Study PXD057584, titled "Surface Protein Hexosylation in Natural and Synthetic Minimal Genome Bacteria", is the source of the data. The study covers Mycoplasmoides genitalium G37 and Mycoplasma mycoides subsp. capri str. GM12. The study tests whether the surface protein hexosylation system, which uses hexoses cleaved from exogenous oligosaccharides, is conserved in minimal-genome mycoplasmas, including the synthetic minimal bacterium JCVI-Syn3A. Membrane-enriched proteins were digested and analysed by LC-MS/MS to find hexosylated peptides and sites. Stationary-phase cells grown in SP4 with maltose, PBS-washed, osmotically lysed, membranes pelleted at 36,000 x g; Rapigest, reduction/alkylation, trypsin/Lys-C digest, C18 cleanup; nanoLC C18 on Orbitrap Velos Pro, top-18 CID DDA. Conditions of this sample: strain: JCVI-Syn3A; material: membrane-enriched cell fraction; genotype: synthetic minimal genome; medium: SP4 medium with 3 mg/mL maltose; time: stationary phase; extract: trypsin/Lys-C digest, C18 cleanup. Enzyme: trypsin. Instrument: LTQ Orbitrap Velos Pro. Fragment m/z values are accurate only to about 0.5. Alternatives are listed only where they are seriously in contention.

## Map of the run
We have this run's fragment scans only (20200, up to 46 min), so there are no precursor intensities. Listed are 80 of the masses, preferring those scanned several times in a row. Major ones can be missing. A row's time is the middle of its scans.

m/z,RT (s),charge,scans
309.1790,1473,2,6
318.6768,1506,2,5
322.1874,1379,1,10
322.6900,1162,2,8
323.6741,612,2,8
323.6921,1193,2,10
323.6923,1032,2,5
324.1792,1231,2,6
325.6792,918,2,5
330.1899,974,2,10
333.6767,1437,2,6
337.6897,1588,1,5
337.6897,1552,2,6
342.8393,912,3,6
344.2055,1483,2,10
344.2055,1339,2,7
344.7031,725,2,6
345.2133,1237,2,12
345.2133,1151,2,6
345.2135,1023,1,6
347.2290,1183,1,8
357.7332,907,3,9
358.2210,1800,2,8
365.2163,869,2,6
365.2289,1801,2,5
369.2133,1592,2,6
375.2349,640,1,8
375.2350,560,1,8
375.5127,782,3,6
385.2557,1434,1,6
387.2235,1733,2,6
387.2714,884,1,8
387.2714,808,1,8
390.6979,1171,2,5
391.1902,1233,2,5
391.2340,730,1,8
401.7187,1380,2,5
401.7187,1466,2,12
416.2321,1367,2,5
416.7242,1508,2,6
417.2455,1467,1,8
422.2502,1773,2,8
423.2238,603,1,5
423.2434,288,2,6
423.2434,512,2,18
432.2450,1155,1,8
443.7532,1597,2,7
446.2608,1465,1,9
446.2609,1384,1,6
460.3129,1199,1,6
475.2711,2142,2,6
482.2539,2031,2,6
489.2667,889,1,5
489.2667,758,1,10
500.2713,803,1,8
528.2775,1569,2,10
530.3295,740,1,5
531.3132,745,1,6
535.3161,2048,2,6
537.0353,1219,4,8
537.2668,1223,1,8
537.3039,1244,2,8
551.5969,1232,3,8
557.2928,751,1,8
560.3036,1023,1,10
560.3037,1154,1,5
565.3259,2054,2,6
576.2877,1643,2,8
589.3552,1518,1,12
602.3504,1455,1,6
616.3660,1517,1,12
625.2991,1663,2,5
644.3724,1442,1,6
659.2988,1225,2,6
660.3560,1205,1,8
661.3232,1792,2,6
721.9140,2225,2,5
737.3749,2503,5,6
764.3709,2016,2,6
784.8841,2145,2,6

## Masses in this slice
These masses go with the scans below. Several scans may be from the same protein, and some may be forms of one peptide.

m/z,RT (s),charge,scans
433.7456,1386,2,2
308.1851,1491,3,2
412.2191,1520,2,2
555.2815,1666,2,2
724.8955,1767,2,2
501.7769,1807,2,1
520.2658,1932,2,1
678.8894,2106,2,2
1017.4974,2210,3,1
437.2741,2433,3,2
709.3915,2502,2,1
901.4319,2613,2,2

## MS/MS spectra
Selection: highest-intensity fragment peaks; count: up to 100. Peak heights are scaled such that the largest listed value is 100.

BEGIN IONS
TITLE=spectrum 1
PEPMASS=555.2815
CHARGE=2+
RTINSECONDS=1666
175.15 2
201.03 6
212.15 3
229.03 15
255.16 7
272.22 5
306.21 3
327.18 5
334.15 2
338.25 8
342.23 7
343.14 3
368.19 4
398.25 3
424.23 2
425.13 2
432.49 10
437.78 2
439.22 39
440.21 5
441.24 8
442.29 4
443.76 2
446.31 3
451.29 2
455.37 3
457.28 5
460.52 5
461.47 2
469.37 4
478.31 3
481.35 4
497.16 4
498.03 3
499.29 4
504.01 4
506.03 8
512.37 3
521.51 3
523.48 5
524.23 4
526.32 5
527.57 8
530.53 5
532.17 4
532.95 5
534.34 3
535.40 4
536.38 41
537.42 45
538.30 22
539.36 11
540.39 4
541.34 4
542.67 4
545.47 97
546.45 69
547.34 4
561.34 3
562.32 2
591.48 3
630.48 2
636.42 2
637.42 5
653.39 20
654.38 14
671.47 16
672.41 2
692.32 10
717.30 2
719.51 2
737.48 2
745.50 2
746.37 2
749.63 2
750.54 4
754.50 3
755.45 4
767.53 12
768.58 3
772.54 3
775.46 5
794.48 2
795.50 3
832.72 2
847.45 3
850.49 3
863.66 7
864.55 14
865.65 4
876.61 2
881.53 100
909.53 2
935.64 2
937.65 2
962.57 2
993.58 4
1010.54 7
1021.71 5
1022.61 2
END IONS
Call: VENNTITYR
Confidence: very strong
Could also be: none in contention
Identified fragments: y1 +R 175.15, y2 +Y 338.25, y3 +T 439.22, y5 +TI 653.39, y6 +N 767.53, y7 +N 881.53, y8 +E 1010.54, b2 +VE 229.03, b4 +NN 457.28, b6 +TI 671.47, b7 +T 772.54, b8 +Y 935.64, y4-H2O 534.34, y5-NH3 636.42, y7-NH3 864.55, y7-H2O^2 432.49, b7-H2O 754.50, b7-NH3 755.45, b6 iso1 672.41, y6 iso1 768.58, y7-NH3 iso1 865.65

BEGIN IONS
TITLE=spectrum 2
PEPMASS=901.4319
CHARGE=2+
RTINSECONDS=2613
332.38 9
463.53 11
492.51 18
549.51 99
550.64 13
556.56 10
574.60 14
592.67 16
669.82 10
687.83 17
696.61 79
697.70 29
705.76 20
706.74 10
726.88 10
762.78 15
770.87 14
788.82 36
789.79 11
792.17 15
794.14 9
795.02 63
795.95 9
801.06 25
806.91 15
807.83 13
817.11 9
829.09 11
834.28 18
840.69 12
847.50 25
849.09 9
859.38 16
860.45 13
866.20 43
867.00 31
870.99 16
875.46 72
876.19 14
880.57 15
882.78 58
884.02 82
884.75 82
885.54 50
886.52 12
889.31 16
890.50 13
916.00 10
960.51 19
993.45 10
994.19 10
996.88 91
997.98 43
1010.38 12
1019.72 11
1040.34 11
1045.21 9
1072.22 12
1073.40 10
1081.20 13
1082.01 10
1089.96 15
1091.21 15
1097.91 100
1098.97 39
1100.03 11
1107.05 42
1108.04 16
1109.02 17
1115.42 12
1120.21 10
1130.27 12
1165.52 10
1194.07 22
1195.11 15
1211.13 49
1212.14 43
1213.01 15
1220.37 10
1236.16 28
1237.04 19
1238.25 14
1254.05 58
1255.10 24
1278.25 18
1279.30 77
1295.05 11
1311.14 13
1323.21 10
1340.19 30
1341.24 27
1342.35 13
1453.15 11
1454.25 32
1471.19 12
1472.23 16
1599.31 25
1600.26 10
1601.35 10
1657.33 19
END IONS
Call: TTFLELTNWFGC(cam)QGK
Confidence: very strong
Could also be: none in contention
Identified fragments: y4 492.51, y5 +G 549.51, y6 +F 696.61, y7 +W 882.78, y8 +N 996.88, y9 +T 1097.91, b4 463.53, b5 +E 592.67, b6 +L 705.76, b7 +T 806.91, b10 +NWF 1254.05, b11 +G 1311.14, b5-H2O 574.60, b6-H2O 687.83, b7-H2O 788.82, b9-NH3 1089.96, y3 or b3-H2O 332.38, y12 or b12-H2O 1453.15, y5 iso1 550.64, y6 iso1 697.70, b6 iso1 706.74, b7-H2O iso1 789.79, y8 iso1 997.98, y9 iso1 1098.97, b10 iso1 1255.10

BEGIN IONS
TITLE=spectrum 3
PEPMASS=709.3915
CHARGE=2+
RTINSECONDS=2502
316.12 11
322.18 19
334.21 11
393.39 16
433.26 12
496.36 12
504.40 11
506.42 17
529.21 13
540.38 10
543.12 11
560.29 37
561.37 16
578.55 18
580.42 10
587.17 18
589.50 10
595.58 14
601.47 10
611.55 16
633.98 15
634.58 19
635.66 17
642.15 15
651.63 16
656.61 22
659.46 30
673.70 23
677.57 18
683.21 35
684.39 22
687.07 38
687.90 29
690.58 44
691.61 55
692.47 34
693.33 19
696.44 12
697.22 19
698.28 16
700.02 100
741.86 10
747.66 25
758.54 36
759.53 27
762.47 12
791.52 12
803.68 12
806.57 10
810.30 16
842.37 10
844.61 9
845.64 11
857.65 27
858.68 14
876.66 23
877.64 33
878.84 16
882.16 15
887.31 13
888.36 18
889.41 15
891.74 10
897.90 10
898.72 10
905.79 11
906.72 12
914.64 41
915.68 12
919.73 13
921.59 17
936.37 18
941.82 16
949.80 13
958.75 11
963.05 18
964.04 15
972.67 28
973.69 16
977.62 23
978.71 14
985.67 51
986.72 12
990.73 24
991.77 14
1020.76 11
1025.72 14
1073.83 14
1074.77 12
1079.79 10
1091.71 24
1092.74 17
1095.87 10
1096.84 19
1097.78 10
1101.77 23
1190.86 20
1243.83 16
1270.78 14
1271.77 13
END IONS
Call: INVNTELQLAFR
Confidence: very strong
Could also be: none in contention
Identified fragments: y2 +FR 322.18, y3 +A 393.39, y4 +L 506.42, y5 +Q 634.58, y6 +L 747.66, y7 +E 876.66, y8 +T 977.62, y9 +N 1091.71, y10 +V 1190.86, b9 1025.72, b10 +A 1096.84, b11 +F 1243.83, precursor-H2O^2 700.02, y8 iso1 978.71, y9 iso1 1092.74, b10 iso1 1097.78

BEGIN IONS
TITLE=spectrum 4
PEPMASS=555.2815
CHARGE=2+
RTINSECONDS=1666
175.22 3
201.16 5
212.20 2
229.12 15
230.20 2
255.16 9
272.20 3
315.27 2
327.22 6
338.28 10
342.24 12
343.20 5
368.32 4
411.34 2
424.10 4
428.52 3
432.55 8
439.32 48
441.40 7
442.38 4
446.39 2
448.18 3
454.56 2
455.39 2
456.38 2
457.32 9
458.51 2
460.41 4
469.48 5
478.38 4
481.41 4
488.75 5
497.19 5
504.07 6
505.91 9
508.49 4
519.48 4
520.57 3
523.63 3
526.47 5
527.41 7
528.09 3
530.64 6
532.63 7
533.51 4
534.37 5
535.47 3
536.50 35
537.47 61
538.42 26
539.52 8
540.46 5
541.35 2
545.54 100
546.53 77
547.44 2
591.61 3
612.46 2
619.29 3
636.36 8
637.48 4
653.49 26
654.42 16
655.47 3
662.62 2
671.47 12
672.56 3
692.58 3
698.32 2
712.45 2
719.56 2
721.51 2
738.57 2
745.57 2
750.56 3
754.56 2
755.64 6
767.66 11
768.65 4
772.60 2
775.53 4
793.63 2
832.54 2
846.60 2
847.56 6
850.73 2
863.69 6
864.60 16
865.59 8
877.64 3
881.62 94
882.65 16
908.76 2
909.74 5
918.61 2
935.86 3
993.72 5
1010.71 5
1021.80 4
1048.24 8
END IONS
Same precursor as scan 1 and at about the same time. Recurring here: scan 1's b6, b7, y1, y2, y3, y5, y6 and y7.
Call: VENNTITYR
Confidence: very strong
Could also be: none in contention
Identified fragments: y1 +R 175.22, y2 +Y 338.28, y3 +T 439.32, y5 +TI 653.49, y6 +N 767.66, y7 +N 881.62, y8^2 +E 505.91, b2 +VE 229.12, b4 +NN 457.32, b6 +TI 671.47, b7 +T 772.60, y4-H2O 534.37, y7-NH3 864.60, y7-H2O^2 432.55, b7-H2O 754.56, b8-NH3 918.61, a2 201.16, a3 315.27, b4 iso1 458.51, b6 iso1 672.56, y6 iso1 768.65, y7-NH3 iso1 865.59, y7 iso1 882.65

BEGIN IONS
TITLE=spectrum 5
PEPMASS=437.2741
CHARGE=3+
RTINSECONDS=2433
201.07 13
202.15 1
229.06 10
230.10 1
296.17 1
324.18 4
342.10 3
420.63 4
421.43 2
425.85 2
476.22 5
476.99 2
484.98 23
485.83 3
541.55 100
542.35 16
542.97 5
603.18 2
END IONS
Call: DLIQPLEILKK
Confidence: strong
Could also be: none in contention
Identified fragments: y7^2 420.63, y8^2 +Q 484.98, y9^2 +I 541.55, b2 +DL 229.06, b3 +I 342.10, b3-H2O 324.18, a2 201.07

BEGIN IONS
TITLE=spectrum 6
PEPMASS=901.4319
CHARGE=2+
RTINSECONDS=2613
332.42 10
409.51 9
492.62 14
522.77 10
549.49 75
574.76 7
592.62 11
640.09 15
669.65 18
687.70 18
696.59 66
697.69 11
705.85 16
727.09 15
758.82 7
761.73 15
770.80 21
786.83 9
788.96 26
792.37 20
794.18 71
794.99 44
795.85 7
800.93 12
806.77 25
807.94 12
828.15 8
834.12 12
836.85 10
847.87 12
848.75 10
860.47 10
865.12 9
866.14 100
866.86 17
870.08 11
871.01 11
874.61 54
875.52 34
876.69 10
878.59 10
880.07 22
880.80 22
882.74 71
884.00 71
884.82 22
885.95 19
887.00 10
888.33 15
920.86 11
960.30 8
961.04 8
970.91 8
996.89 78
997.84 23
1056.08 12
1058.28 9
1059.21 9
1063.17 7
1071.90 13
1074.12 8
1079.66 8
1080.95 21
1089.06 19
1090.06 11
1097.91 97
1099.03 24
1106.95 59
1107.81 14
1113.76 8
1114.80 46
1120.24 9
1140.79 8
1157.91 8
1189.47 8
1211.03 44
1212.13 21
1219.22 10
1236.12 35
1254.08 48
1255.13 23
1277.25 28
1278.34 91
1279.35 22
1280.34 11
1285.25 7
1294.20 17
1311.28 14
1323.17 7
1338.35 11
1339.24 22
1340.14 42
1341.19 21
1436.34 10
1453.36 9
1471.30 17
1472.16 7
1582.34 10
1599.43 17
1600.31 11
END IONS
Same precursor as scan 2 and at about the same time. The peaks in common include scan 2's b7, b10, y4, y5, y6, y7, y8 and y9.
Call: TTFLELTNWFGC(cam)QGK
Confidence: very strong
Could also be: none in contention
Identified fragments: y4 492.62, y5 +G 549.49, y6 +F 696.59, y7 +W 882.74, y8 +N 996.89, y9 +T 1097.91, y10 +L 1211.03, b5 592.62, b6 +L 705.85, b7 +T 806.77, b8 +N 920.86, b9 +W 1106.95, b10 +F 1254.08, y9-H2O 1079.66, b5-H2O 574.76, b6-H2O 687.70, y3 or b3-H2O 332.42, y6 iso1 697.69, b7 iso1 807.94, y8 iso1 997.84, y9 iso1 1099.03, b9 iso1 1107.81, y10 iso1 1212.13, b10 iso1 1255.13

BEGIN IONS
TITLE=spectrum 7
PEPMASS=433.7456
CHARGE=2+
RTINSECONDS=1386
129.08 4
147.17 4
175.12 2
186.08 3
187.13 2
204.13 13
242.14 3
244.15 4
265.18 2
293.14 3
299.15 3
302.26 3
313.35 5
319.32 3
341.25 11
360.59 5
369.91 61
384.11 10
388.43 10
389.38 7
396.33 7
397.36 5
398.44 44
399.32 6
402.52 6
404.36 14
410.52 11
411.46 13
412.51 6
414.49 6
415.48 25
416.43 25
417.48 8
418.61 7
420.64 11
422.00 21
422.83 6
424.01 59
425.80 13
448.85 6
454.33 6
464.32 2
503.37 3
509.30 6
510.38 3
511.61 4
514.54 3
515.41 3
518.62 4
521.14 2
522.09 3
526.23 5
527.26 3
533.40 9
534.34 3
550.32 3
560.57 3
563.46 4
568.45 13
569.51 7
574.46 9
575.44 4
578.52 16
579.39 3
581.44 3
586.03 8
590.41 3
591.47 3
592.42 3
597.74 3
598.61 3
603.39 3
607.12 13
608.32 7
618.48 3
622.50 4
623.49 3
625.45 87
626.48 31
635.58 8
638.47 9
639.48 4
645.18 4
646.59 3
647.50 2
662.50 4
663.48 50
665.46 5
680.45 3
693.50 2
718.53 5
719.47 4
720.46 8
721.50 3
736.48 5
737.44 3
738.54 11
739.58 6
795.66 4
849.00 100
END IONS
Call: AGIGNIHGK
Confidence: very strong
Could also be: none in contention
Identified fragments: y1 +K 147.17, y2 +G 204.13, y3 +H 341.25, y4 +I 454.33, y5 +N 568.45, y6 +G 625.45, y7 +I 738.54, y7^2 369.91, y8^2 +G 398.44, b7 663.48, b8 +G 720.46, b5-NH3 396.33, y6 iso1 626.48, y7 iso1 739.58

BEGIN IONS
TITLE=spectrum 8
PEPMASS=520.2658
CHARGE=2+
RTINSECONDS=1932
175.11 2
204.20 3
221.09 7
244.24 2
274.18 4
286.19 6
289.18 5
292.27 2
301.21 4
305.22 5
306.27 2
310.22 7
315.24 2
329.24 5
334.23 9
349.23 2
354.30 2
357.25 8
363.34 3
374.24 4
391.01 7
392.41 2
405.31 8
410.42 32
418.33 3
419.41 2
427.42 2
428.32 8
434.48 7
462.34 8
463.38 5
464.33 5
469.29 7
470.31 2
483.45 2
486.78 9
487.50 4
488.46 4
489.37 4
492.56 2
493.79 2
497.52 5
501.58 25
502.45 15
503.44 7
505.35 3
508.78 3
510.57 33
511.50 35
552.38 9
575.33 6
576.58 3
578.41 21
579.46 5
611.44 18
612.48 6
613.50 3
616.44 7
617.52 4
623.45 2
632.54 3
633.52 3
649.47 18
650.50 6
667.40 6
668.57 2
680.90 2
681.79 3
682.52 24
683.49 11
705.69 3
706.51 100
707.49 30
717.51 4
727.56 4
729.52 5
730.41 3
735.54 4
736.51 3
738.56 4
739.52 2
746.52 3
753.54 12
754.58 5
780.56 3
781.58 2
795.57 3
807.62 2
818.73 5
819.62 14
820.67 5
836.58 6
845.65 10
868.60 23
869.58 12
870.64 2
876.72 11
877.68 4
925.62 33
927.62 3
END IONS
Call: IGDAAFYGPK as its M+1 isotope
Confidence: very strong
Could also be: none in contention
Identified fragments: y2 +PK 244.24, y4 +YG 464.33, y5 +F 611.44, y6 +A 682.52, y7 +A 753.54, y8 +D 868.60, y9 +G 925.62, b3 +IGD 286.19, b4 +A 357.25, b5 +A 428.32, b6 +F 575.33, b7 +Y 738.56, b8 +G 795.57, b5-H2O 410.42, precursor-H2O^2 510.57, y5 iso1 612.48, y6 iso1 683.49, b7 iso1 739.52, y7 iso1 754.58, y8 iso1 869.58

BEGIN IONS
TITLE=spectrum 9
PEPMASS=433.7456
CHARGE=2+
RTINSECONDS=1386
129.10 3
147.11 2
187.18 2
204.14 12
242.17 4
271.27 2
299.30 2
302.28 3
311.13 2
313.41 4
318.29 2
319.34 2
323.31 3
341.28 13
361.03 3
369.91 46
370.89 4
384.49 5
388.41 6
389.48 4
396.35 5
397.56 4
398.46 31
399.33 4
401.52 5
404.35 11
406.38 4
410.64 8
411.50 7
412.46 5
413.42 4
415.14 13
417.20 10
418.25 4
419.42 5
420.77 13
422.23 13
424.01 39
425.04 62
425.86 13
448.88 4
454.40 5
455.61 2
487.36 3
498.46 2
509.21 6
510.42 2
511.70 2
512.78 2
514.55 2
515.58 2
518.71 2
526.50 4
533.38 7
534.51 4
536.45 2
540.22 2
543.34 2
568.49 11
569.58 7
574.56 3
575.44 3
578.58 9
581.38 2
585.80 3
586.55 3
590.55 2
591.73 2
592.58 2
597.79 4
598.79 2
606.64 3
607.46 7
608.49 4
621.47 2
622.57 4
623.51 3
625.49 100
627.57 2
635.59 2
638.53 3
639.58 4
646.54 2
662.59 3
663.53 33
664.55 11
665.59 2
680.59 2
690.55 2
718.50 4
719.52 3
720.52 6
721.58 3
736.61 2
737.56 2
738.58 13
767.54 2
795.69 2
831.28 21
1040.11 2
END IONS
Same precursor as scan 7 and at about the same time. Shared peaks include that scan's y2, y3, y4, y5, y6, y7, y7^2 and y8^2.
Call: AGIGNIHGK
Confidence: very strong
Could also be: none in contention
Identified fragments: y2 +GK 204.14, y3 +H 341.28, y4 +I 454.40, y5 +N 568.49, y6 +G 625.49, y7 +I 738.58, y7^2 369.91, y8^2 +G 398.46, b2 +AG 129.10, b4 +IG 299.30, b6 +NI 526.50, b7 +H 663.53, b8 +G 720.52, y6-H2O 607.46, b5-NH3 396.35, b7-NH3 646.54, a6 498.46, precursor-H2O^2 425.04, b7 iso1 664.55

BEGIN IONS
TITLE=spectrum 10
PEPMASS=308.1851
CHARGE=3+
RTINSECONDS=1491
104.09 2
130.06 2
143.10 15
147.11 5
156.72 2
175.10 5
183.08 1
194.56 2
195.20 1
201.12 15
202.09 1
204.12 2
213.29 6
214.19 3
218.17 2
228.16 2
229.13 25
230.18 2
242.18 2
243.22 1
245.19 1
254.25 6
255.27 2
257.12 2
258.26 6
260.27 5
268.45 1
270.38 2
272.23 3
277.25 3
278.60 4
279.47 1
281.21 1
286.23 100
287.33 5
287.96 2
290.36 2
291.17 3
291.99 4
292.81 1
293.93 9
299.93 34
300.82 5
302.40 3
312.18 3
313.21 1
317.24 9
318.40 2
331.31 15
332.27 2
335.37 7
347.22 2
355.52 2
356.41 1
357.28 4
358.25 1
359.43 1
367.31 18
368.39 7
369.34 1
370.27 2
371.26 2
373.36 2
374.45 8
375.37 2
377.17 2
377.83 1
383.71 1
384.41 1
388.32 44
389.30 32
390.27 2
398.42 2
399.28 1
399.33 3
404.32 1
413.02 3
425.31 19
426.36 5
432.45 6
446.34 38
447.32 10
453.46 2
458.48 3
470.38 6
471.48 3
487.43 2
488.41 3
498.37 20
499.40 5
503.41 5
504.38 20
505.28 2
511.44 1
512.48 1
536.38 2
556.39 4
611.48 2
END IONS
Call: RPIMIHR
Confidence: moderate
Could also be: none in contention
Identified fragments: y1 +R 175.10, y2 +H 312.18, y3 +I 425.31, y4 +M 556.39, b2 +RP 254.25, b3 +I 367.31, b4 +M 498.37, M immonium 104.09, y3 iso1 426.36, b4 iso1 499.40

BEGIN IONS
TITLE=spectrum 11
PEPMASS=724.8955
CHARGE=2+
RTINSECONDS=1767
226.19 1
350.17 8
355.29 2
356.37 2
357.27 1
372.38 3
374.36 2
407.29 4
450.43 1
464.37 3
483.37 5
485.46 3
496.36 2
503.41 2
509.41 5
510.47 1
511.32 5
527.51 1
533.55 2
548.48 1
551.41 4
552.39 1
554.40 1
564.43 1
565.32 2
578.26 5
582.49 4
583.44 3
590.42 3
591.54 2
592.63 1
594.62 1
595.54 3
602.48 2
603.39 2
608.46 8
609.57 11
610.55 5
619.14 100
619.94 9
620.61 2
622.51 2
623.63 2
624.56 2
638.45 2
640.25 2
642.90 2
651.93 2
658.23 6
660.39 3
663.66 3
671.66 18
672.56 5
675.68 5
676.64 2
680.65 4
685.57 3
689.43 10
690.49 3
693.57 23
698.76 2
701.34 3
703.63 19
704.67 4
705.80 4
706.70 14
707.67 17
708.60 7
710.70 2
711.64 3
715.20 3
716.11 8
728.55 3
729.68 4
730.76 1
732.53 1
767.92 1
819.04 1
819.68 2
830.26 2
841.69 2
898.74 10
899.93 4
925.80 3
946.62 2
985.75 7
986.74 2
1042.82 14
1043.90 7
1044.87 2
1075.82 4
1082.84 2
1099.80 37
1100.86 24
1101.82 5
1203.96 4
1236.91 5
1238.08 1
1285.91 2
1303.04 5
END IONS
Call: VLHGGSGIPQEQVK
Confidence: very strong
Could also be: none in contention
Identified fragments: y4 503.41, y6 +PQ 728.55, y8 +GI 898.74, y9 +S 985.75, y10 +G 1042.82, y11 +G 1099.80, y12 +H 1236.91, y12^2 619.14, y13^2 +L 675.68, b5 464.37, b6 +S 551.41, b7 +G 608.46, b10 +IPQ 946.62, b11 +E 1075.82, y4-H2O 485.46, y6-NH3 711.64, b7-H2O 590.42, b8-H2O 703.63, a8 693.57, precursor-H2O^2 716.11, b6 iso1 552.39, b8-H2O iso1 704.67, y8 iso1 899.93, y9 iso1 986.74, y10 iso1 1043.90, y11 iso1 1100.86, y12 iso1 1238.08

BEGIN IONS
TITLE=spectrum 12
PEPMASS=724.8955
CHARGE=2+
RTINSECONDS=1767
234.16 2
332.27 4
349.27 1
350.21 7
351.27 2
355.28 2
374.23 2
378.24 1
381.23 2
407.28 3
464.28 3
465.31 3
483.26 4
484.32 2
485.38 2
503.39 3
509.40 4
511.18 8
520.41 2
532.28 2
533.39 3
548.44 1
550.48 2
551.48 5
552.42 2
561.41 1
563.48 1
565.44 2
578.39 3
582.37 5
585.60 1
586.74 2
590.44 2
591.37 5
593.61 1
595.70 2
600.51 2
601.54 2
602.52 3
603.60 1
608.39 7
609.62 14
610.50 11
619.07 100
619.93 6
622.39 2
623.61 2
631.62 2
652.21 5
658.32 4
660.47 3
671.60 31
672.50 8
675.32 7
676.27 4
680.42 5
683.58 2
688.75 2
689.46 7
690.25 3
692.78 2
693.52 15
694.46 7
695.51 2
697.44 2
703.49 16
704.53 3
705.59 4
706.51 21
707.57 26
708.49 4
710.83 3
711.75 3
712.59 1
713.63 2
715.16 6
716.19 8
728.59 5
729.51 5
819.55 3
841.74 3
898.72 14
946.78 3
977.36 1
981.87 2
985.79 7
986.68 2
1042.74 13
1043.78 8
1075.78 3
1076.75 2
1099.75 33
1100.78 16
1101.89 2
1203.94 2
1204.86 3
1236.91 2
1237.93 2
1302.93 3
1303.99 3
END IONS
Same precursor as scan 11 and at about the same time. The peaks in common include scan 11's b11, y4, y6, y8, y9, y10, y11 and y12^2.
Call: VLHGGSGIPQEQVK
Confidence: very strong
Could also be: none in contention
Identified fragments: y4 503.39, y5 +Q 631.62, y6 +P 728.59, y7 +I 841.74, y8 +G 898.72, y9 +S 985.79, y10 +G 1042.74, y11 +G 1099.75, y12^2 +H 619.07, b4 407.28, b5 +G 464.28, b6 +S 551.48, b7 +G 608.39, b10 +IPQ 946.78, b11 +E 1075.78, b12 +Q 1203.94, b13 +V 1302.93, b3-H2O 332.27, b6-H2O 533.39, b8-H2O 703.49, a8 693.52, b6 iso1 552.42, b8-H2O iso1 704.53, y9 iso1 986.68, y10 iso1 1043.78, b11 iso1 1076.75, y11 iso1 1100.78, b13 iso1 1303.99

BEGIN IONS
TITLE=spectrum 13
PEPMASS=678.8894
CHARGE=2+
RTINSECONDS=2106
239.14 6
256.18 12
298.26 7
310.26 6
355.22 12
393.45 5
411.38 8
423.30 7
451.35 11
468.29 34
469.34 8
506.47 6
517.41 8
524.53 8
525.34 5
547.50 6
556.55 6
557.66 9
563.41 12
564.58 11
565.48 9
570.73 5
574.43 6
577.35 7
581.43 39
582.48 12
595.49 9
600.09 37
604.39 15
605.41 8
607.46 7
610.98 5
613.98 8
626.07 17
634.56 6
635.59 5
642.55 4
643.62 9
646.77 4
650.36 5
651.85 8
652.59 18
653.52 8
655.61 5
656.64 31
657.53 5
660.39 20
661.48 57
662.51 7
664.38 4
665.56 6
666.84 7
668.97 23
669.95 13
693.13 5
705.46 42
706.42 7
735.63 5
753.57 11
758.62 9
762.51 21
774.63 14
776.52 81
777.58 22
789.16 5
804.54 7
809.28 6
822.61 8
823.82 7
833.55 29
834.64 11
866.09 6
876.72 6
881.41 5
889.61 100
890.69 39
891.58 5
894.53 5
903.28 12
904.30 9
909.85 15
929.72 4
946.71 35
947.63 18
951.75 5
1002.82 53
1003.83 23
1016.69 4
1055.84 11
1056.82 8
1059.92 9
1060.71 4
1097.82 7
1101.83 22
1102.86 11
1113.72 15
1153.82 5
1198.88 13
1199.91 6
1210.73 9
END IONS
Call: (cam)-TPVIIATSEGAIK
Confidence: weak
Could also be: none in contention
Identified fragments: y5 517.41, y6 +S 604.39, y7 +T 705.46, y8 +A 776.52, y9 +I 889.61, y10 +I 1002.82, y11 +V 1101.83, y12 +P 1198.88, y12^2 600.09, b2 +(cam)-TP 256.18, b3 +V 355.22, b4 +I 468.29, b5 +I 581.43, b6 +A 652.59, b7 +T 753.57, b11 1097.82, b12 +I 1210.73, b5-H2O 563.41, b6-H2O 634.56, b7-H2O 735.63, b8-H2O 822.61, b4 iso1 469.34, b5 iso1 582.48, b6 iso1 653.52, y7 iso1 706.42, y8 iso1 777.58, y9 iso1 890.69, y10 iso1 1003.83, y11 iso1 1102.86, y12 iso1 1199.91

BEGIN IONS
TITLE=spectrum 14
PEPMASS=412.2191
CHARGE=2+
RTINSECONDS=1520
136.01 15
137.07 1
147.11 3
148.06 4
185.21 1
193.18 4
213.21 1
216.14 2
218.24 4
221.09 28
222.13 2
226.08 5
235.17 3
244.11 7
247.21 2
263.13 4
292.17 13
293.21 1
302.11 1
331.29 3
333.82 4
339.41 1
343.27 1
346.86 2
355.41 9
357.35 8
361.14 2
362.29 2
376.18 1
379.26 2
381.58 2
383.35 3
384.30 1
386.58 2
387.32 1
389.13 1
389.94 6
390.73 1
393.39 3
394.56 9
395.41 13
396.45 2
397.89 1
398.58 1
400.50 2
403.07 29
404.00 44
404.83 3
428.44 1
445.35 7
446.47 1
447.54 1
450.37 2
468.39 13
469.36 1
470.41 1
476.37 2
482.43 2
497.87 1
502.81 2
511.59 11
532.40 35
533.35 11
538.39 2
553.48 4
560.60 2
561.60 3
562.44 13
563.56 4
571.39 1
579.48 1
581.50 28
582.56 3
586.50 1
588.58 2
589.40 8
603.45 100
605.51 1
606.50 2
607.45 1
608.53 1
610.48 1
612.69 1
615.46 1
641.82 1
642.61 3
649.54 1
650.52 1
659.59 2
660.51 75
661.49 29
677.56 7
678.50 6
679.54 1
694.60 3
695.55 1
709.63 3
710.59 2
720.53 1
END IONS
Call: YGASNLAK
Confidence: very strong
Could also be: none in contention
Identified fragments: y1 +K 147.11, y2 +A 218.24, y3 +L 331.29, y4 +N 445.35, y5 +S 532.40, y6 +A 603.45, y7 +G 660.51, b2 +YG 221.09, b3 +A 292.17, b6 +SNL 606.50, b6-NH3 589.40, a2 193.18, precursor-H2O^2 403.07, y4 iso1 446.47, y5 iso1 533.35, b6 iso1 607.45, y7 iso1 661.49

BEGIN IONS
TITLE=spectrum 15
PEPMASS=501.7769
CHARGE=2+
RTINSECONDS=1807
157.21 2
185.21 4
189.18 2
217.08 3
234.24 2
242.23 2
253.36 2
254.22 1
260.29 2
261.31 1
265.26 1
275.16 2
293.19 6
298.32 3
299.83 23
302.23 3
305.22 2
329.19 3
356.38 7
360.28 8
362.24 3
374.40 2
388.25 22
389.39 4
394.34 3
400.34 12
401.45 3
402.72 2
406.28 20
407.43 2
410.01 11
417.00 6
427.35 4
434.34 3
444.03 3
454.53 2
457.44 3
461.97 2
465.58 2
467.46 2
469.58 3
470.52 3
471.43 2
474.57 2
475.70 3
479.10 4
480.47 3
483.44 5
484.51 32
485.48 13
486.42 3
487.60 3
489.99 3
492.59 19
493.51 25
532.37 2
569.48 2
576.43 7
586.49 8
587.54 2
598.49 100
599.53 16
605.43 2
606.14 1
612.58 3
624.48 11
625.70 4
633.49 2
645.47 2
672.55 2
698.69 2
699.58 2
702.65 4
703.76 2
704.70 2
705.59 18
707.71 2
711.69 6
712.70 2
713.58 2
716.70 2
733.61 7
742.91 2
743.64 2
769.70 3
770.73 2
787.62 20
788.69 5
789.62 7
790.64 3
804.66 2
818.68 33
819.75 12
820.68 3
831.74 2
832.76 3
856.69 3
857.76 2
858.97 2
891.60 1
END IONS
Call: AILEAAEASK
Confidence: very strong
Could also be: none in contention
Identified fragments: y4 434.34, y6 +AA 576.43, y7 +E 705.59, y8 +L 818.68, y8^2 410.01, b2 +AI 185.21, b3 +L 298.32, b4 +E 427.35, b6 +AA 569.48, b8 +EA 769.70, b9 +S 856.69, b5-H2O 480.47, b8 iso1 770.73, y8 iso1 819.75

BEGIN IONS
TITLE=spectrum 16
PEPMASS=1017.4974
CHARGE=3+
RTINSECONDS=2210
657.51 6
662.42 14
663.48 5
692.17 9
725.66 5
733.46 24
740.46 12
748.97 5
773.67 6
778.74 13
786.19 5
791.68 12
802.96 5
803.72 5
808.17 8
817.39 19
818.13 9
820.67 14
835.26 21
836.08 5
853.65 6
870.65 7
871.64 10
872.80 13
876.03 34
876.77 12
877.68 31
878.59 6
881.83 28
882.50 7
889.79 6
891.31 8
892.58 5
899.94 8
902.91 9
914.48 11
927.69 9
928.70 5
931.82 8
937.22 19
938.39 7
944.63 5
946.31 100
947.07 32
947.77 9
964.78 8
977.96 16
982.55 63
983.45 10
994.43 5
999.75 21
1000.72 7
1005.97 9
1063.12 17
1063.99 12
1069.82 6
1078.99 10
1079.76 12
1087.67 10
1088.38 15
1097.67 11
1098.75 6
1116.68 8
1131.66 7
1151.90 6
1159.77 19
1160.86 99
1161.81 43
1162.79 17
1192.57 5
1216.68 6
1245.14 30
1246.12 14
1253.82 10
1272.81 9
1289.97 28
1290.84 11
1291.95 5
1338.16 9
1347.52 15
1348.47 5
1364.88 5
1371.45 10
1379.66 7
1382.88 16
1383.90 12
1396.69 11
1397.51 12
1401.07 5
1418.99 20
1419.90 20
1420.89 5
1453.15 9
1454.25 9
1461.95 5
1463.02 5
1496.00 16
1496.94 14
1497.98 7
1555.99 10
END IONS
Call: YFDHGLGHGIGVEIHEEPSVGSTGSEVLK
Confidence: very strong
Could also be: none in contention
Identified fragments: y8 820.67, y9 +G 877.68, y12 +PSV 1160.86, y13 +E 1289.97, y14 +E 1418.99, y15 +H 1555.99, y15^2 778.74, y16^2 +I 835.26, y17^2 +E 899.94, y19^2 +GV 977.96, y26^3 876.03, b8 927.69, b10 +GI 1097.67, b12 +GV 1253.82, b13 +E 1382.88, b13^2 692.17, b14 +I 1496.00, b15^2 +H 817.39, b16^2 +E 881.83, b17^2 +E 946.31, b20^2 +PSV 1087.67, b28^2 1453.15, y8-NH3 803.72, y13-NH3 1272.81, b10-H2O 1079.76, b13-H2O 1364.88, b16-H2O^2 872.80, b6 or y7 733.46, b22^2 or y23^2 1159.77, y9 iso1 878.59, b8 iso1 928.70, b10 iso1 1098.75, y12 iso1 1161.81, y13 iso1 1290.84, b13 iso1 1383.90, y14 iso1 1419.90, b14 iso1 1496.94

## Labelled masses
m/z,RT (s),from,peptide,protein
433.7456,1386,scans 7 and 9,AGIGNIHGK,fba
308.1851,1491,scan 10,RPIMIHR (uncertain),"thrS, if the peptide is right"
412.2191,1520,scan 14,YGASNLAK,grpE
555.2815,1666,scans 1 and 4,VENNTITYR,thrS
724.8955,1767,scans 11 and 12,VLHGGSGIPQEQVK,fba
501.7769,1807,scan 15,AILEAAEASK,fba
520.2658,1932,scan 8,IGDAAFYGPK as its M+1 isotope,thrS
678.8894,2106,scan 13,(cam)-TPVIIATSEGAIK (uncertain),"fba, if the peptide is right"
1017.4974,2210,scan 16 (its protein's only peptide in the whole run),YFDHGLGHGIGVEIHEEPSVGSTGSEVLK,Metallopeptidase M24 family protein (A0AAE2EJD3) (rests on one peptide)
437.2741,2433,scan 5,DLIQPLEILKK,grpE
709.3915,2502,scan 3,INVNTELQLAFR,fba
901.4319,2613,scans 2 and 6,TTFLELTNWFGC(cam)QGK,fba

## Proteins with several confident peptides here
- Scans 1, 4 and 8: 2 peptides of Threonine--tRNA ligase (thrS, A0AAE2EIW6, Mycoplasma mycoides). These scans cover residues 459-468 and 604-612 of its 639 residues. Scan 10 may belong here too.
- Scans 2, 3, 6, 7, 9, 11, 12 and 15: 5 peptides of Fructose-1,6-bisphosphate aldolase, class II (fba, A0AAE2JTJ6, Mycoplasma mycoides). These scans cover residues 39-48, 179-187, 212-225, 235-246 and 281-295 of its 297 residues. Scan 13 may belong here too.
- Scans 5 and 14: 2 peptides of Protein GrpE (grpE, Q6MT05, Mycoplasma mycoides). These scans cover residues 92-110 of its 200 residues.